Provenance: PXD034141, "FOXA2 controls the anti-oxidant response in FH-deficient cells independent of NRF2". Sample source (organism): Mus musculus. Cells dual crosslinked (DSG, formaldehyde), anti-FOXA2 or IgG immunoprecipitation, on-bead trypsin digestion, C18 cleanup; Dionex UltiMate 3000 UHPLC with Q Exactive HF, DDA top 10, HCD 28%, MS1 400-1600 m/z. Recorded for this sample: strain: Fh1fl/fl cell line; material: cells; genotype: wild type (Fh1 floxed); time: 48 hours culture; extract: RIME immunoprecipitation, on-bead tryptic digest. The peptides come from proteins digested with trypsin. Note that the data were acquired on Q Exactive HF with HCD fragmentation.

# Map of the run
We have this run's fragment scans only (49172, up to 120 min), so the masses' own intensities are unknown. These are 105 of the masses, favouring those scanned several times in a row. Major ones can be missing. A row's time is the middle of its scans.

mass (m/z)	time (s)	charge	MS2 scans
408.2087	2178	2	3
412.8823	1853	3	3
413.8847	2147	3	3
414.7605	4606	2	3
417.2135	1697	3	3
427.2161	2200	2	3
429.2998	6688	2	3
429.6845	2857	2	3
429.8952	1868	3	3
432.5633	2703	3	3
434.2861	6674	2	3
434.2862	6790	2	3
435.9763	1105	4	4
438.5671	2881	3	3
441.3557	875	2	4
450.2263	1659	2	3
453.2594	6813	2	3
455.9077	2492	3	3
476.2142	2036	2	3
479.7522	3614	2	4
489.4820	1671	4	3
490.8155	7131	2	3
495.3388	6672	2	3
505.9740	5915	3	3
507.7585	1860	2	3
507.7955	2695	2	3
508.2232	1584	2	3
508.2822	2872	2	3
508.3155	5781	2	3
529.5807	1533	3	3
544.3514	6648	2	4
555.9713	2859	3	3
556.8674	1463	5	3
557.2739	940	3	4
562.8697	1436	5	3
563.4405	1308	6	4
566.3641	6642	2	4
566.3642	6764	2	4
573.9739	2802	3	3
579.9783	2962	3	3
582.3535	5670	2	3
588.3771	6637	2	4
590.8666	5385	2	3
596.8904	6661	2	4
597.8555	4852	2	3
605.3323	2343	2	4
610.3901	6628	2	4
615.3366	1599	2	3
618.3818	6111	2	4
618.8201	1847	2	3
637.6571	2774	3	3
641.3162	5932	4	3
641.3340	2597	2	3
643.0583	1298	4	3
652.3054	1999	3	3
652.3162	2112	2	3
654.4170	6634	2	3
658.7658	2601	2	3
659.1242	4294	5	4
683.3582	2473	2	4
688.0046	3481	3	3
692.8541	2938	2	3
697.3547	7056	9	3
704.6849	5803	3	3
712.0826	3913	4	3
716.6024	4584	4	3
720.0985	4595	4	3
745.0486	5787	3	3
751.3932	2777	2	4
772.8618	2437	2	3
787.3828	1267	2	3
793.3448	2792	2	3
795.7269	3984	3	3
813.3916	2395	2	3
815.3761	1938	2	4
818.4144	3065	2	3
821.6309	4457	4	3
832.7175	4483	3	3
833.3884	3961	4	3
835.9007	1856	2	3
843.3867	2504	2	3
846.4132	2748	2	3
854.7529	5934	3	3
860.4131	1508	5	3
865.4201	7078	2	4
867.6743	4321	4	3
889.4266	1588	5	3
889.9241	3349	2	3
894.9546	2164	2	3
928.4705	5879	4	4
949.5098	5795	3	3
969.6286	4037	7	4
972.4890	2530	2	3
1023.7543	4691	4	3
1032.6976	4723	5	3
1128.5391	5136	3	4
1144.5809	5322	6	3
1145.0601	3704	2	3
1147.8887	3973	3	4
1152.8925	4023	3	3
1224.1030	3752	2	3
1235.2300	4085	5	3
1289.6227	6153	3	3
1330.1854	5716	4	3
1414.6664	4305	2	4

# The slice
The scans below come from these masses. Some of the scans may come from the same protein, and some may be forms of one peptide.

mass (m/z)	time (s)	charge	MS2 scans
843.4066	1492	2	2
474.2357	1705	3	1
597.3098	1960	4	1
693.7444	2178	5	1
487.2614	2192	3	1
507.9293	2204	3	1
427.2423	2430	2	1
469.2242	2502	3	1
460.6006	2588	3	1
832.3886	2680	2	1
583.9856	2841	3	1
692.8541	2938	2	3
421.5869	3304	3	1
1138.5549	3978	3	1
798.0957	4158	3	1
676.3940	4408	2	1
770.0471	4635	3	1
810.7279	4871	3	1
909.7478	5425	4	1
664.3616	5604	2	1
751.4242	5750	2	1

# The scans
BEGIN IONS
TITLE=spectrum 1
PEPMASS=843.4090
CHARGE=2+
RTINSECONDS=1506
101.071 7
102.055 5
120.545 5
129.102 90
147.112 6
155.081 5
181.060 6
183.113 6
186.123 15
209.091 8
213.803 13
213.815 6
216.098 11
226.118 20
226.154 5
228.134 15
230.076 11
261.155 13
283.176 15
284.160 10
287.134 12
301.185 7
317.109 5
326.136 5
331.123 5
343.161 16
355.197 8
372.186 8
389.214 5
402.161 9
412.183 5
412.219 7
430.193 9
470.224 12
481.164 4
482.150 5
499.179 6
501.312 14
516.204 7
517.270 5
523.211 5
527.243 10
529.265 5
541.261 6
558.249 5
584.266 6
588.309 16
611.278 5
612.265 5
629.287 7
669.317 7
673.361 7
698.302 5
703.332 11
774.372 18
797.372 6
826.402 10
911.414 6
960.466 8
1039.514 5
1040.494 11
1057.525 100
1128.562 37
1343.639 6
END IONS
Best hit: none found

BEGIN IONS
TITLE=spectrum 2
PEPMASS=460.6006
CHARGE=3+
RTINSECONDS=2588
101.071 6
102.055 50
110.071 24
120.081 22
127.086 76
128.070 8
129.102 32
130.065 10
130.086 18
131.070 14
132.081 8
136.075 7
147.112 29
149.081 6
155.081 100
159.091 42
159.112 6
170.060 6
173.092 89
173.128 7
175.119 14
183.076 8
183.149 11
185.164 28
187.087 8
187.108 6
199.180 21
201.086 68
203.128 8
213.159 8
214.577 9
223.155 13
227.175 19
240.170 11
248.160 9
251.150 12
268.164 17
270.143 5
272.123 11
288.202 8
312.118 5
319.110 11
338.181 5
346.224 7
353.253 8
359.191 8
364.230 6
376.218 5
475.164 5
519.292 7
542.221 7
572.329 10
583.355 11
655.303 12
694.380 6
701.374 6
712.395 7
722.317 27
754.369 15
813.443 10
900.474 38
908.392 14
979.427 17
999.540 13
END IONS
Best hit: GPLLVSTESHLVK - firm, 99%
From: Ribosomal RNA-processing protein 7 homolog A (Rrp7a, Q9D1C9)
Peak labels: imm E 102.055, imm H 110.071, a2 127.086, y1-18 129.102, y1-17 130.086, y1 147.112, b2 155.081, a3 240.170, b3 268.164, internal-SHL 338.181, y5 583.355, y6-18 694.380, y6 712.395, y7 813.443, y8 900.474, y9 999.540

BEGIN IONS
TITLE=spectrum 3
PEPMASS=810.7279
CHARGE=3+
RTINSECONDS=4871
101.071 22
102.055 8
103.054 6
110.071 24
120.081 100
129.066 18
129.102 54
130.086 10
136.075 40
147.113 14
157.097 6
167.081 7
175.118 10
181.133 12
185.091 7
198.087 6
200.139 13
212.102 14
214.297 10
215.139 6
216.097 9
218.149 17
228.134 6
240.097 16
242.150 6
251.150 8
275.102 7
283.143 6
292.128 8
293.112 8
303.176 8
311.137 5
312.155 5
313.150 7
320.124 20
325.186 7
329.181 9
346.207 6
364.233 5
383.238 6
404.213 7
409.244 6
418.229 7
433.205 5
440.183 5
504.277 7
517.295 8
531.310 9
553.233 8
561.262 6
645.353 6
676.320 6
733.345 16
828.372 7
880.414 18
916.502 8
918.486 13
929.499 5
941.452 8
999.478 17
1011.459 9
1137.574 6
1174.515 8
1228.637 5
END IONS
Best hit: N[Deamidated]GEKPATELLTVYMFGGDEISR selected as M+2 - good, 90%
From: Centrosomal protein 192 (Cep192, E9Q4Y4)
Peak labels: imm E 102.055, imm F 120.081, imm Y 136.075, y1 175.118, y4 504.277, y6 676.320, y7 733.345, b8 828.372, y8 880.414, b9 941.452, y9 1011.459, b11-18 1137.574, y10 1174.515

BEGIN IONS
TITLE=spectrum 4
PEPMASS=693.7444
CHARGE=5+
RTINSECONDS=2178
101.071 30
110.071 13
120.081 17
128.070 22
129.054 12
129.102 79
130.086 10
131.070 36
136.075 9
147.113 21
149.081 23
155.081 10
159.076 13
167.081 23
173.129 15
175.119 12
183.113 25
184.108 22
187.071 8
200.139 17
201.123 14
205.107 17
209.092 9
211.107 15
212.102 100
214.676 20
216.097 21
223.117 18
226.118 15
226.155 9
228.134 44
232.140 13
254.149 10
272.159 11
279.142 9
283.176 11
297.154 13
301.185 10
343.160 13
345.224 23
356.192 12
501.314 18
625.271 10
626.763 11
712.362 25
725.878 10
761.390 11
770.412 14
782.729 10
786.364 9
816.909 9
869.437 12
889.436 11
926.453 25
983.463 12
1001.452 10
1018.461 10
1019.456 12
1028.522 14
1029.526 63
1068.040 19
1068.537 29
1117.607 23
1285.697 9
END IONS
Best hit: LSAASSEASSQVPNPGASGTQHNPAPHISAHASVAK selected as M+1 - fair, 80%; else LSAASSEASSQVPN[Deamidated]PGASGTQHNPAPHISAHASVAK - speculative, 5%; else something else - speculative, 15%
From: Centrosomal protein 192 (Cep192, E9Q4Y4)
Peak labels (best match): imm Q 101.071, imm H 110.071, y1-18 129.102, y1-17 130.086, y1 147.113, a2 173.129, b2-18 183.113, y2-18 200.139, b2 201.123, internal-GAS 216.097, internal-PGA 226.118, b3-18 254.149, b3 272.159, y22^3+ 712.362, y8 770.412, y24^3+ 782.729, b9-18 786.364, b11-18 1001.452, b11 1019.456, y22^2+ 1068.040, y22^2+ iso1 1068.537, y11 1117.607, y13 1285.697

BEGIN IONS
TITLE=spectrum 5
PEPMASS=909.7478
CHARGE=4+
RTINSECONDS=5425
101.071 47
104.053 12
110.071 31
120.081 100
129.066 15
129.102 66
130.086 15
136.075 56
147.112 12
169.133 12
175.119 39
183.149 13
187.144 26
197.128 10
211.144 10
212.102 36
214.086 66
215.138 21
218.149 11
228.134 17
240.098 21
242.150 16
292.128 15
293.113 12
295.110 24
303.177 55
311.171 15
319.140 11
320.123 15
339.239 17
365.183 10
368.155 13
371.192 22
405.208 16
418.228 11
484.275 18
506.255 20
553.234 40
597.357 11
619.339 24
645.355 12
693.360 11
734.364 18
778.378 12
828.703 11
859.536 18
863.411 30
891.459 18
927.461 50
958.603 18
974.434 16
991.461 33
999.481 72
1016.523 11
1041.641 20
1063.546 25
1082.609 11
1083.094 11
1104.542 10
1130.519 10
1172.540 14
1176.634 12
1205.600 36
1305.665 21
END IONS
Best hit: FM[Oxidation]PVSSLIVGVDLVPIKPLPNVVTLQEDITTER - good, 90%
From: pre-rRNA 2'-O-ribose RNA methyltransferase FTSJ3 (Ftsj3, Q9DBE9)
Peak labels: imm Q 101.071, imm M 104.053, imm F 120.081, y1 175.119, b2 295.110, internal-PNV 311.171, internal-PIK 339.239, internal-LQE 371.192, y3 405.208, internal-PVSSL 484.275, y4 506.255, internal-PVSSLI 597.357, y5 619.339, y12-18^2+ 693.360, y6 734.364, b7 778.378, y7 863.411, b8 891.459, y8-17 974.434, y8 991.461, y9 1104.542, y10 1205.600

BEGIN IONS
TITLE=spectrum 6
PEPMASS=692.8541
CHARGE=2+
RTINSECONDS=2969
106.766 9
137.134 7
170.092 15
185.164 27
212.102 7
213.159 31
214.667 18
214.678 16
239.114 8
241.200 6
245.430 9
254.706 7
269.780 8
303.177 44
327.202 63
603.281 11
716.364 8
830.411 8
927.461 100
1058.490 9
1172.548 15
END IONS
Best hit: VINQ[Deamidated]M[Oxidation]LEFAFR - speculative, 25%; else VIN[Deamidated]QM[Oxidation]LEFAFR - speculative, 5%; else something else - fair, 70%
From: Transcription initiation factor TFIID subunit 9B (Taf9b, Q6NZA9) (or a close relative), if the peptide is right
Peak labels (best match): a2 185.164, b2 213.159, b3 327.202, b5 603.281, b6 716.364, y8 1058.490, y9 1172.548

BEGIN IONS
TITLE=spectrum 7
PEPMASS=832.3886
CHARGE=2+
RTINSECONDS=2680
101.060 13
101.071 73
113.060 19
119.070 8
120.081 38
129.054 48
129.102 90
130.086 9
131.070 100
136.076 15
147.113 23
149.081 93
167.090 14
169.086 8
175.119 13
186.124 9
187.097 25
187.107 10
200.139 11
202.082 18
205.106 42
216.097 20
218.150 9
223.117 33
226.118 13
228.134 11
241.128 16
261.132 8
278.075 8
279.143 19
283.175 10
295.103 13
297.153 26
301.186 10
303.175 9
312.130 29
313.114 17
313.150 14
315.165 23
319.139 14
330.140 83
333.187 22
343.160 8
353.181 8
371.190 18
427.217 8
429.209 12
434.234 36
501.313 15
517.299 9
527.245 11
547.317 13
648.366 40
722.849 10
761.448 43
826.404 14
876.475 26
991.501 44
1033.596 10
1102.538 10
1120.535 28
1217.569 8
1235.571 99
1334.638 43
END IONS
Best hit: NSQVDEDDITLTASR - firm, 99%
From: Centrosomal protein 192 (Cep192, E9Q4Y4)
Peak labels: imm Q 101.071, y1 175.119, b2 202.082, internal-SQV-18 297.153, b3-18 312.130, b3-17 313.114, internal-SQV 315.165, b3 330.140, y3 333.187, internal-QVD 343.160, b4 429.209, y4 434.234, y5 547.317, y6 648.366, y13-18^2+ 722.849, y7 761.448, y8 876.475, y9 991.501, y10-18 1102.538, y10 1120.535, y11-18 1217.569, y11 1235.571, y12 1334.638

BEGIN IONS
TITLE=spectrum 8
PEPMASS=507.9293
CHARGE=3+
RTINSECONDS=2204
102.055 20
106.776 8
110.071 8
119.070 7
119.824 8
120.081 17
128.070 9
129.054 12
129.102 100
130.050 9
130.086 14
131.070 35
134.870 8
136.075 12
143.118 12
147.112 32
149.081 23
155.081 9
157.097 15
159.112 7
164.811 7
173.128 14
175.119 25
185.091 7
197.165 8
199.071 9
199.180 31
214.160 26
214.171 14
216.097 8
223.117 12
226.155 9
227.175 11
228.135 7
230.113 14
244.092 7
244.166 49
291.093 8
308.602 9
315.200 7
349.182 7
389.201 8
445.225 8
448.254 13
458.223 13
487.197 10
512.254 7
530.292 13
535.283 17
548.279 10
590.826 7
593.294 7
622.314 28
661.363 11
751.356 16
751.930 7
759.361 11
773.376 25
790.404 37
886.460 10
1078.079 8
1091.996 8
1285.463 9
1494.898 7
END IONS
Best hit: VTQEIVTESSVSSR - good, 90%
From: Desmoglein-2 (Dsg2, O55111)
Peak labels: imm E 102.055, a2 173.128, y1 175.119, y3 349.182, y4 448.254, b4 458.223, y5 535.283, y6 622.314, y7 751.356

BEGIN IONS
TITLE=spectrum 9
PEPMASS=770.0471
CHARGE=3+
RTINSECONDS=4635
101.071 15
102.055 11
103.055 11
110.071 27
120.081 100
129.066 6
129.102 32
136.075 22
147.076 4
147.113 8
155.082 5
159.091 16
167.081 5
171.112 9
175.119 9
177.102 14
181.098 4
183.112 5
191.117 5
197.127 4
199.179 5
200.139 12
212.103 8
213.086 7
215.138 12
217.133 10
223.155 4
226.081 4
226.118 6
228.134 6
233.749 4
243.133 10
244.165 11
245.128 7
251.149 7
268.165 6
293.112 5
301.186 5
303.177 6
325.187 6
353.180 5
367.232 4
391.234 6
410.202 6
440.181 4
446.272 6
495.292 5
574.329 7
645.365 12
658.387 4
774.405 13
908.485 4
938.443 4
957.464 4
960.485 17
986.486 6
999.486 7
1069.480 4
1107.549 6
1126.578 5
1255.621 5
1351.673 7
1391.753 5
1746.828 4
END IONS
Best hit: ELQGLATNEPFFWEAQATVR selected as M+1 - tentative, 60%; else ELQGLATN[Deamidated]EPFFWEAQATVR - speculative, 25%
From: Probable ATP-dependent RNA helicase DDX49 (Ddx49, Q4FZF3)
Peak labels (best match): imm Q 101.071, a1 102.055, imm F 120.081, imm W 159.091, internal-GL 171.112, y1 175.119, a2 215.138, internal-PF-28 217.133, b2 243.133, internal-PF 245.128, b3-18 353.180, b4-18 410.202, y4 446.272, y5 574.329, y6 645.365, y7 774.405, y8 960.485, y9 1107.549, y11 1351.673

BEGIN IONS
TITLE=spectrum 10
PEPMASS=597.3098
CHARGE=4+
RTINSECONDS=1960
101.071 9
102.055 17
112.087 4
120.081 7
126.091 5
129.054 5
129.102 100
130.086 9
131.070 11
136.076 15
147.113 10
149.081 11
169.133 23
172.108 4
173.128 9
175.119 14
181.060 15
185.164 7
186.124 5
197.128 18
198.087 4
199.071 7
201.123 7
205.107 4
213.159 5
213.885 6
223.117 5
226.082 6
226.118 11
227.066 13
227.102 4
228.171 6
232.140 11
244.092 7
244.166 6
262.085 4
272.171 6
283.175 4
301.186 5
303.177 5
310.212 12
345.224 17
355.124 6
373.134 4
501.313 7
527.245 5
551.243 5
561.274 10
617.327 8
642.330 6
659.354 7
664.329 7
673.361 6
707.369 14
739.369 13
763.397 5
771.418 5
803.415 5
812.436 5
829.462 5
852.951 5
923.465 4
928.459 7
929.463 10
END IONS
Best hit: QDEPVIVKPM[Oxidation]PGRPNTQNPPR - good, 90%
From: Transport and Golgi organization protein 1 homolog (Mia3, Q8BI84)
Peak labels: a1 101.071, imm E 102.055, imm R-17 112.087, y1 175.119, b2-18 226.082, b2-17 227.066, b2 244.092, y2 272.171, b3-18 355.124, b3 373.134, b5-18 551.243, y11^2+ 617.327, b6-18 664.329, y13-64^2+ 707.369, y13^2+ 739.369, b7-18 763.397, y14-64^2+ 771.418, y14^2+ 803.415, y15^2+ 852.951, y8 923.465

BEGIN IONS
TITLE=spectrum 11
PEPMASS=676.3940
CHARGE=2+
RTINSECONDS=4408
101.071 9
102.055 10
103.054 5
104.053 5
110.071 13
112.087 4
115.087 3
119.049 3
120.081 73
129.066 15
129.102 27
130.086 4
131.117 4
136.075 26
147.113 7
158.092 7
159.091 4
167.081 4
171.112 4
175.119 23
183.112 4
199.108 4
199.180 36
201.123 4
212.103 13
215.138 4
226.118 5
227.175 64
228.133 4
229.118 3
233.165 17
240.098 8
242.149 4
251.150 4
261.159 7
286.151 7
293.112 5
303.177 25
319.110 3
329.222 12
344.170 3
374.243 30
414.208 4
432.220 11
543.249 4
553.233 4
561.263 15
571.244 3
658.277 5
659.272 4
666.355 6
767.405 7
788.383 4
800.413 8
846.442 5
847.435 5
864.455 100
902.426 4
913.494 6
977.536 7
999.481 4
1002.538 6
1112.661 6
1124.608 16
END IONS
Best hit: ILFIPTSSGIFR selected as M+1 - firm, 99%
From: Centrosomal protein 192 (Cep192, E9Q4Y4)
Peak labels: imm R-17 112.087, imm F 120.081, y1-17 158.092, internal-GI 171.112, y1 175.119, internal-PT 199.108, a2 199.180, b2 227.175, internal-LF-28 233.165, internal-LF 261.159, b3 374.243, y6 666.355, y7 767.405, y8-18 846.442, y8-17 847.435, y8 864.455, y9 977.536, y10 1124.608

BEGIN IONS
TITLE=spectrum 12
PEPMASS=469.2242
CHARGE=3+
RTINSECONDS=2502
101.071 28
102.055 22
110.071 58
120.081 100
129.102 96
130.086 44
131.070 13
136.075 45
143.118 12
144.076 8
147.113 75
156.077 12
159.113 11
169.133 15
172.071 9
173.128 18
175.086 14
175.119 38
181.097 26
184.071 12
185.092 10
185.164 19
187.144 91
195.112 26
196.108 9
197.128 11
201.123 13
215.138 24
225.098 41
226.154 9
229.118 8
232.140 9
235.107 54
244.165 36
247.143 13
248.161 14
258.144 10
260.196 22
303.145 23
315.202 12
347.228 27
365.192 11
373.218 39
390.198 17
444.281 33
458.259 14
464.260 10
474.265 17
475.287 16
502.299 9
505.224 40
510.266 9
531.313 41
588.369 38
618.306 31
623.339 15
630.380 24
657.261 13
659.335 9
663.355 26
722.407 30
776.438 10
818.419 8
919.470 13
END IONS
Best hit: DFSHTSLLDNEK - firm, 99%
From: Centrosomal protein 192 (Cep192, E9Q4Y4)
Peak labels: imm E 102.055, imm H 110.071, imm F 120.081, y1-18 129.102, y1-17 130.086, y1 147.113, a2 235.107, y2-18 258.144, y3 390.198, y4 505.224, y5 618.306, b6-18 657.261, y7 818.419, y8 919.470

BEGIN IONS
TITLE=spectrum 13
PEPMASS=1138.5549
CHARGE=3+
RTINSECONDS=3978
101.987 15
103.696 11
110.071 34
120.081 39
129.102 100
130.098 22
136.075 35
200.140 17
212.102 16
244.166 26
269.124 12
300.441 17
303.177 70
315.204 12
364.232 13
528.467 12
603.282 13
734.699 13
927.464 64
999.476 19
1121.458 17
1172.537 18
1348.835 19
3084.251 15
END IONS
Best hit: not identified

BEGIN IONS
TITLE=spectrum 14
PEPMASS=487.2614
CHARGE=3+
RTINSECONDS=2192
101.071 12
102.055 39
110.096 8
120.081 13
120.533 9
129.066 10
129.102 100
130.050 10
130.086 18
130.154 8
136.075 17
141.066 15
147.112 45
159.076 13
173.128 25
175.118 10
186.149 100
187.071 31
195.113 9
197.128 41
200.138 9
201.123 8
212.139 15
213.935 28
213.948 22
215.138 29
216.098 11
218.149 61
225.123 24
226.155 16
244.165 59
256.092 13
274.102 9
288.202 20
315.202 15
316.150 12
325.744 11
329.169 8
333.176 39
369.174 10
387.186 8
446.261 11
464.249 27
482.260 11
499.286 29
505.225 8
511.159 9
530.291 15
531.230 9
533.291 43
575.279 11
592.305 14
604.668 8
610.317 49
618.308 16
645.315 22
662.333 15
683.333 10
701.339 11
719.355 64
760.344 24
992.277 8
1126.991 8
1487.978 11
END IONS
Best hit: ELKEQLGESIDAK - firm, 99%
From: Nucleolar RNA helicase 2 (Ddx21, Q9JIK5)
Peak labels: imm Q 101.071, a1 102.055, y1-18 129.102, y1-17 130.086, y1 147.112, y2-18 200.138, y2-17 201.123, a2 215.138, y2 218.149, b2-18 225.123, internal-GES-18 256.092, internal-GES 274.102, y3-17 316.150, y3 333.176, internal-LGES 387.186, y4 446.261, b4-18 482.260, internal-LKEQ 499.286, y5 533.291, b5-18 610.317, y6 662.333, y7-18 701.339, y7 719.355

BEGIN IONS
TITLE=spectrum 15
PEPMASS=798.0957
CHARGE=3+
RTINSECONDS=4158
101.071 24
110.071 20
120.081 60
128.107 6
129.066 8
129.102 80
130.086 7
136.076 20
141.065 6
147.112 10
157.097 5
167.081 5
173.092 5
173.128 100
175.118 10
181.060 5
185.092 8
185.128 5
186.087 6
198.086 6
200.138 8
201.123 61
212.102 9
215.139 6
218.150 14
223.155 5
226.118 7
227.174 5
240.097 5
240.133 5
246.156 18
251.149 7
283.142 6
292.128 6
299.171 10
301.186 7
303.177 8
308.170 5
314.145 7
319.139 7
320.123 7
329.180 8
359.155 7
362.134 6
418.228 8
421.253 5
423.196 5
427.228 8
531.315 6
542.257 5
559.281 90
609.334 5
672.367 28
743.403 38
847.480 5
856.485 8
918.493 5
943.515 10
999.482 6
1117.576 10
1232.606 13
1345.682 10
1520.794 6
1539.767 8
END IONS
Best hit: TVLGQQILGHLDSSSLALPSEAR - firm, 99%
From: Plakophilin-2 (Pkp2, Q9CQ73)
Peak labels: imm Q 101.071, imm H 110.071, internal-PS-28 157.097, internal-PS-18 167.081, a2 173.128, y1 175.118, internal-PS 185.092, internal-LA 185.128, internal-GQ 186.087, b2 201.123, internal-HL-28 223.155, internal-IL 227.174, y2 246.156, internal-HL 251.149, internal-LGQ 299.171, internal-LGH 308.170, internal-GQQ 314.145, internal-ILGH 421.253, internal-GHLD 423.196, internal-LGQQ 427.228, y5-17 542.257, y5 559.281, b6-18 609.334, y6 672.367, y7 743.403, y8 856.485, y9 943.515, y11 1117.576, y12 1232.606, y13 1345.682, y15 1539.767

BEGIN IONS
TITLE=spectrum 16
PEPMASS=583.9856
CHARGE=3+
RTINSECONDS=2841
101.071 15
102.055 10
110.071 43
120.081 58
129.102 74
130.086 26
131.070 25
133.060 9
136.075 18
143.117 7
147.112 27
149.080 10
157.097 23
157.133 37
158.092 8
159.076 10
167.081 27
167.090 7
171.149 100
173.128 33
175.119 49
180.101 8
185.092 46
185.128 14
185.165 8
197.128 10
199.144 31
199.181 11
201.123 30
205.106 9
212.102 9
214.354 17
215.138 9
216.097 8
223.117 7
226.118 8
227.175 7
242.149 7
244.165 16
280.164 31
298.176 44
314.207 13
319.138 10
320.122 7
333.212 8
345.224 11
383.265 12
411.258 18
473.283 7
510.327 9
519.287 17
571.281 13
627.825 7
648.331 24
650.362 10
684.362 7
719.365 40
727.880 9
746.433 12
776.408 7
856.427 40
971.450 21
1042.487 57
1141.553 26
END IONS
Best hit: VVPSLLVADHAESSAVR - firm, 99%
From: Desmoglein-2 (Dsg2, O55111)
Peak labels: imm E 102.055, imm H 110.071, y1-17 158.092, a2 171.149, y1 175.119, b2 199.144, internal-PSL-18 280.164, internal-PSL 298.176, internal-SLL 314.207, y3 345.224, internal-PSLL 411.258, internal-PSLLV 510.327, y5 519.287, y11^2+ 571.281, y12^2+ 627.825, y6 648.331, y13^2+ 684.362, y7 719.365, y14^2+ 727.880, y15^2+ 776.408, y8 856.427, y9 971.450, y10 1042.487, y11 1141.553

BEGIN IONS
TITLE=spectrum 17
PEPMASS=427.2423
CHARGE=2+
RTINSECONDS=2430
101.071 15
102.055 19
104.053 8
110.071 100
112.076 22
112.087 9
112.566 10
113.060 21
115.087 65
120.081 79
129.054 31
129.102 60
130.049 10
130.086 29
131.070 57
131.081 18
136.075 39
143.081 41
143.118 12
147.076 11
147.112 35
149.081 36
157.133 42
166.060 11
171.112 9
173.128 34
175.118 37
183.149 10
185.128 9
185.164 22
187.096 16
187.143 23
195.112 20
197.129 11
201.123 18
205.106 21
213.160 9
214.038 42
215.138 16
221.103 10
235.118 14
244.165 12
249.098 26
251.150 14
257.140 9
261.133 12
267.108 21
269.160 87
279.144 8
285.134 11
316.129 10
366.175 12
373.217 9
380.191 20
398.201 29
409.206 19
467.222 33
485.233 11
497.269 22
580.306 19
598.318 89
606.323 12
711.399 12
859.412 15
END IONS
Best hit: AAITVEHL - firm, 99%
From: Nucleolar RNA helicase 2 (Ddx21, Q9JIK5)
Peak labels: imm E 102.055, imm H 110.071, a2 115.087, b2 143.081, y2-18 251.150, y2 269.160, internal-VEH 366.175, y3-18 380.191, y3 398.201, internal-TVEH 467.222, y4 497.269, y5-18 580.306, y5 598.318, y6 711.399

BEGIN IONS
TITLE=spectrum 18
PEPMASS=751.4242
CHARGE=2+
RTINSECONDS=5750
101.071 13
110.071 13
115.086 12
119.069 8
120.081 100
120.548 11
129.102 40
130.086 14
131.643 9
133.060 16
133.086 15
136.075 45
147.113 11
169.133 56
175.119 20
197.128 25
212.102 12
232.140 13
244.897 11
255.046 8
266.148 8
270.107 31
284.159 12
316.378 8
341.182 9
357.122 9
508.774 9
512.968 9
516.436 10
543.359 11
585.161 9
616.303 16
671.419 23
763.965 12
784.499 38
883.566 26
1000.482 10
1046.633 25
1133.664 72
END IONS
Best hit: GDPVSYVLQVLVGR - firm, 99%
From: Fibronectin type III domain-containing protein 3B (Fndc3b, Q6NWW9)
Peak labels: imm Q 101.071, imm Y 136.075, y1 175.119, y2 232.140, internal-PVS-18 266.148, b3 270.107, internal-PVS 284.159, y5 543.359, y6 671.419, y7 784.499, y8 883.566, y9 1046.633, y10 1133.664

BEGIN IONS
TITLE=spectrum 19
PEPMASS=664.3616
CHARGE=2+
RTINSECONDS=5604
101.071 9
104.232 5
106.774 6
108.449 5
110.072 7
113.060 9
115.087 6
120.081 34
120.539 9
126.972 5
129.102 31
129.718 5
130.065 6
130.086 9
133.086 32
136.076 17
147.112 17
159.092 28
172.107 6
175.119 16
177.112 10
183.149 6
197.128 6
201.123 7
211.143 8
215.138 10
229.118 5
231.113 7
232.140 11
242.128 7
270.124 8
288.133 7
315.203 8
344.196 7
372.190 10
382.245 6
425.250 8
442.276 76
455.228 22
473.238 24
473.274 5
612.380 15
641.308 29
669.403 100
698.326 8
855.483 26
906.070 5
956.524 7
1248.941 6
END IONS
Best hit: [Gln->pyro-Glu]-QFLTWGGIPLGR - firm, 99%
From: Centrosomal protein 192 (Cep192, E9Q4Y4)
Peak labels: imm Q 101.071, imm F 120.081, imm W 159.092, y1 175.119, internal-IP-28 183.149, internal-LT-18 197.128, internal-IP 211.143, internal-LT 215.138, a2 231.113, y2 232.140, internal-TW-18 270.124, internal-TW 288.133, a3 344.196, b3 372.190, y4-17 425.250, y4 442.276, b4-18 455.228, b4 473.238, y6 612.380, b5-18 641.308, y7 669.403, b6-18 698.326, y8 855.483, y9 956.524

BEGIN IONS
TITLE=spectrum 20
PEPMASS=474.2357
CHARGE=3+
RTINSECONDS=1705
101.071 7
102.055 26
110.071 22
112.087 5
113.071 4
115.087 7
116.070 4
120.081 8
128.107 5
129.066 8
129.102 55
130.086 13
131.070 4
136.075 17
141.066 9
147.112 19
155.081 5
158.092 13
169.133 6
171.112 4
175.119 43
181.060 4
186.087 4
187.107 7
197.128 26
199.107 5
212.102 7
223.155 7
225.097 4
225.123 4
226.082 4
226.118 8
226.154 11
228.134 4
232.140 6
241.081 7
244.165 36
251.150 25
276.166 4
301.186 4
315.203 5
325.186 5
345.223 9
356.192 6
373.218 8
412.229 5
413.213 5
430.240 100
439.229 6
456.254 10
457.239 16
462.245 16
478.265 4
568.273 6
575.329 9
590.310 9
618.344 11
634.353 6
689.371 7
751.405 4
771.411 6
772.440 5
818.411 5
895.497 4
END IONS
Best hit: [Gln->pyro-Glu]-QLNSSHHGVYAPK - firm, 99%
From: Centrosomal protein 192 (Cep192, E9Q4Y4)
Peak labels: imm Q 101.071, imm H 110.071, y1-18 129.102, y1-17 130.086, imm Y 136.075, y1 147.112, a2 197.128, b2 225.123, y2-18 226.154, y2 244.165, y3 315.203, y4 478.265, y6 634.353, y7 771.411

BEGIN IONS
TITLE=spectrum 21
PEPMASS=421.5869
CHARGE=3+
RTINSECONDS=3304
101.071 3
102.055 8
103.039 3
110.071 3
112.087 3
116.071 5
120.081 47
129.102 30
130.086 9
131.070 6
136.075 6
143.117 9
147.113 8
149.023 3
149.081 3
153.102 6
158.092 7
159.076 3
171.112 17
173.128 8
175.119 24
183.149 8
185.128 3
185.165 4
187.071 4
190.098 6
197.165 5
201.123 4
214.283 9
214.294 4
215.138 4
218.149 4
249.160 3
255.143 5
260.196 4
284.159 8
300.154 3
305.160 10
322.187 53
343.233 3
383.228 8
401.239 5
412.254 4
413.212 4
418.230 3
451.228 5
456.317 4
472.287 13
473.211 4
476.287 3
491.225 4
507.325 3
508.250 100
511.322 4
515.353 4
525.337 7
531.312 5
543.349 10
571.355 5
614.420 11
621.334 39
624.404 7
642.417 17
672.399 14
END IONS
Best hit: KITLSVIGEFR - firm, 99%
From: Centrosomal protein 192 (Cep192, E9Q4Y4)
Peak labels: imm E 102.055, imm R-17 112.087, imm F 120.081, internal-IG-28 143.117, y1-17 158.092, internal-GE-28 159.076, internal-IG 171.112, internal-LS-28 173.128, y1 175.119, internal-GE 187.071, internal-LS 201.123, internal-IT 215.138, internal-IGE 300.154, y2-17 305.160, y2 322.187, b3 343.233, internal-TLSV 401.239, y3 451.228, b4 456.317, y4-17 491.225, y4 508.250, a5 515.353, b5-18 525.337, b5 543.349, a6 614.420, y5 621.334, b6-18 624.404, b6 642.417

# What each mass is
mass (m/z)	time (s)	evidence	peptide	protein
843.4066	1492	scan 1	unknown	-
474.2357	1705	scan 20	[Gln->pyro-Glu]-QLNSSHHGVYAPK	Cep192
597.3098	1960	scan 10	QDEPVIVKPM[Oxidation]PGRPNTQNPPR	Mia3
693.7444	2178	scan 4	LSAASSEASSQVPNPGASGTQHNPAPHISAHASVAK selected as M+1 (uncertain)	Cep192
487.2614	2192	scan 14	ELKEQLGESIDAK	Ddx21
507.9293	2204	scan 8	VTQEIVTESSVSSR	Dsg2
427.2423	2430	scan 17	AAITVEHL	Ddx21
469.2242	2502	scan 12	DFSHTSLLDNEK	Cep192
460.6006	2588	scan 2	GPLLVSTESHLVK	Rrp7a
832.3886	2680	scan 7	NSQVDEDDITLTASR	Cep192
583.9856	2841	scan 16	VVPSLLVADHAESSAVR	Dsg2
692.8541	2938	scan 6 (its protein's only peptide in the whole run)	VINQ[Deamidated]M[Oxidation]LEFAFR (only a guess)	Taf9b (or a close relative), if the peptide is right (rests on one peptide)
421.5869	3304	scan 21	KITLSVIGEFR	Cep192
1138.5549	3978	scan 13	unknown	-
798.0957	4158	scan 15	TVLGQQILGHLDSSSLALPSEAR	Pkp2
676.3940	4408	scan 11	ILFIPTSSGIFR selected as M+1	Cep192
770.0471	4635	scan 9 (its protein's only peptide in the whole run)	ELQGLATNEPFFWEAQATVR selected as M+1 (uncertain)	Ddx49 (rests on one peptide)
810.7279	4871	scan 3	N[Deamidated]GEKPATELLTVYMFGGDEISR selected as M+2	Cep192
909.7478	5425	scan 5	FM[Oxidation]PVSSLIVGVDLVPIKPLPNVVTLQEDITTER	Ftsj3
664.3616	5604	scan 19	[Gln->pyro-Glu]-QFLTWGGIPLGR	Cep192
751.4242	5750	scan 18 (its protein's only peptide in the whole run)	GDPVSYVLQVLVGR	Fndc3b (rests on one peptide)

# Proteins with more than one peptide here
- Scans 3, 4, 7, 11, 12, 19, 20 and 21: 8 peptides of Centrosomal protein 192 (Cep192, E9Q4Y4). These scans cover residues 183-194, 665-679, 1195-1230, 1421-1432, 1745-1756, 1947-1968, 2029-2039 and 2408-2420 of its 2514 residues.
- Scans 8 and 16: 2 peptides of Desmoglein-2 (Dsg2, O55111). These scans cover residues 673-689 and 906-919 of its 1122 residues.
- Scans 14 and 17: 2 peptides of Nucleolar RNA helicase 2 (Ddx21, Q9JIK5). These scans cover residues 479-486 and 728-740 of its 851 residues.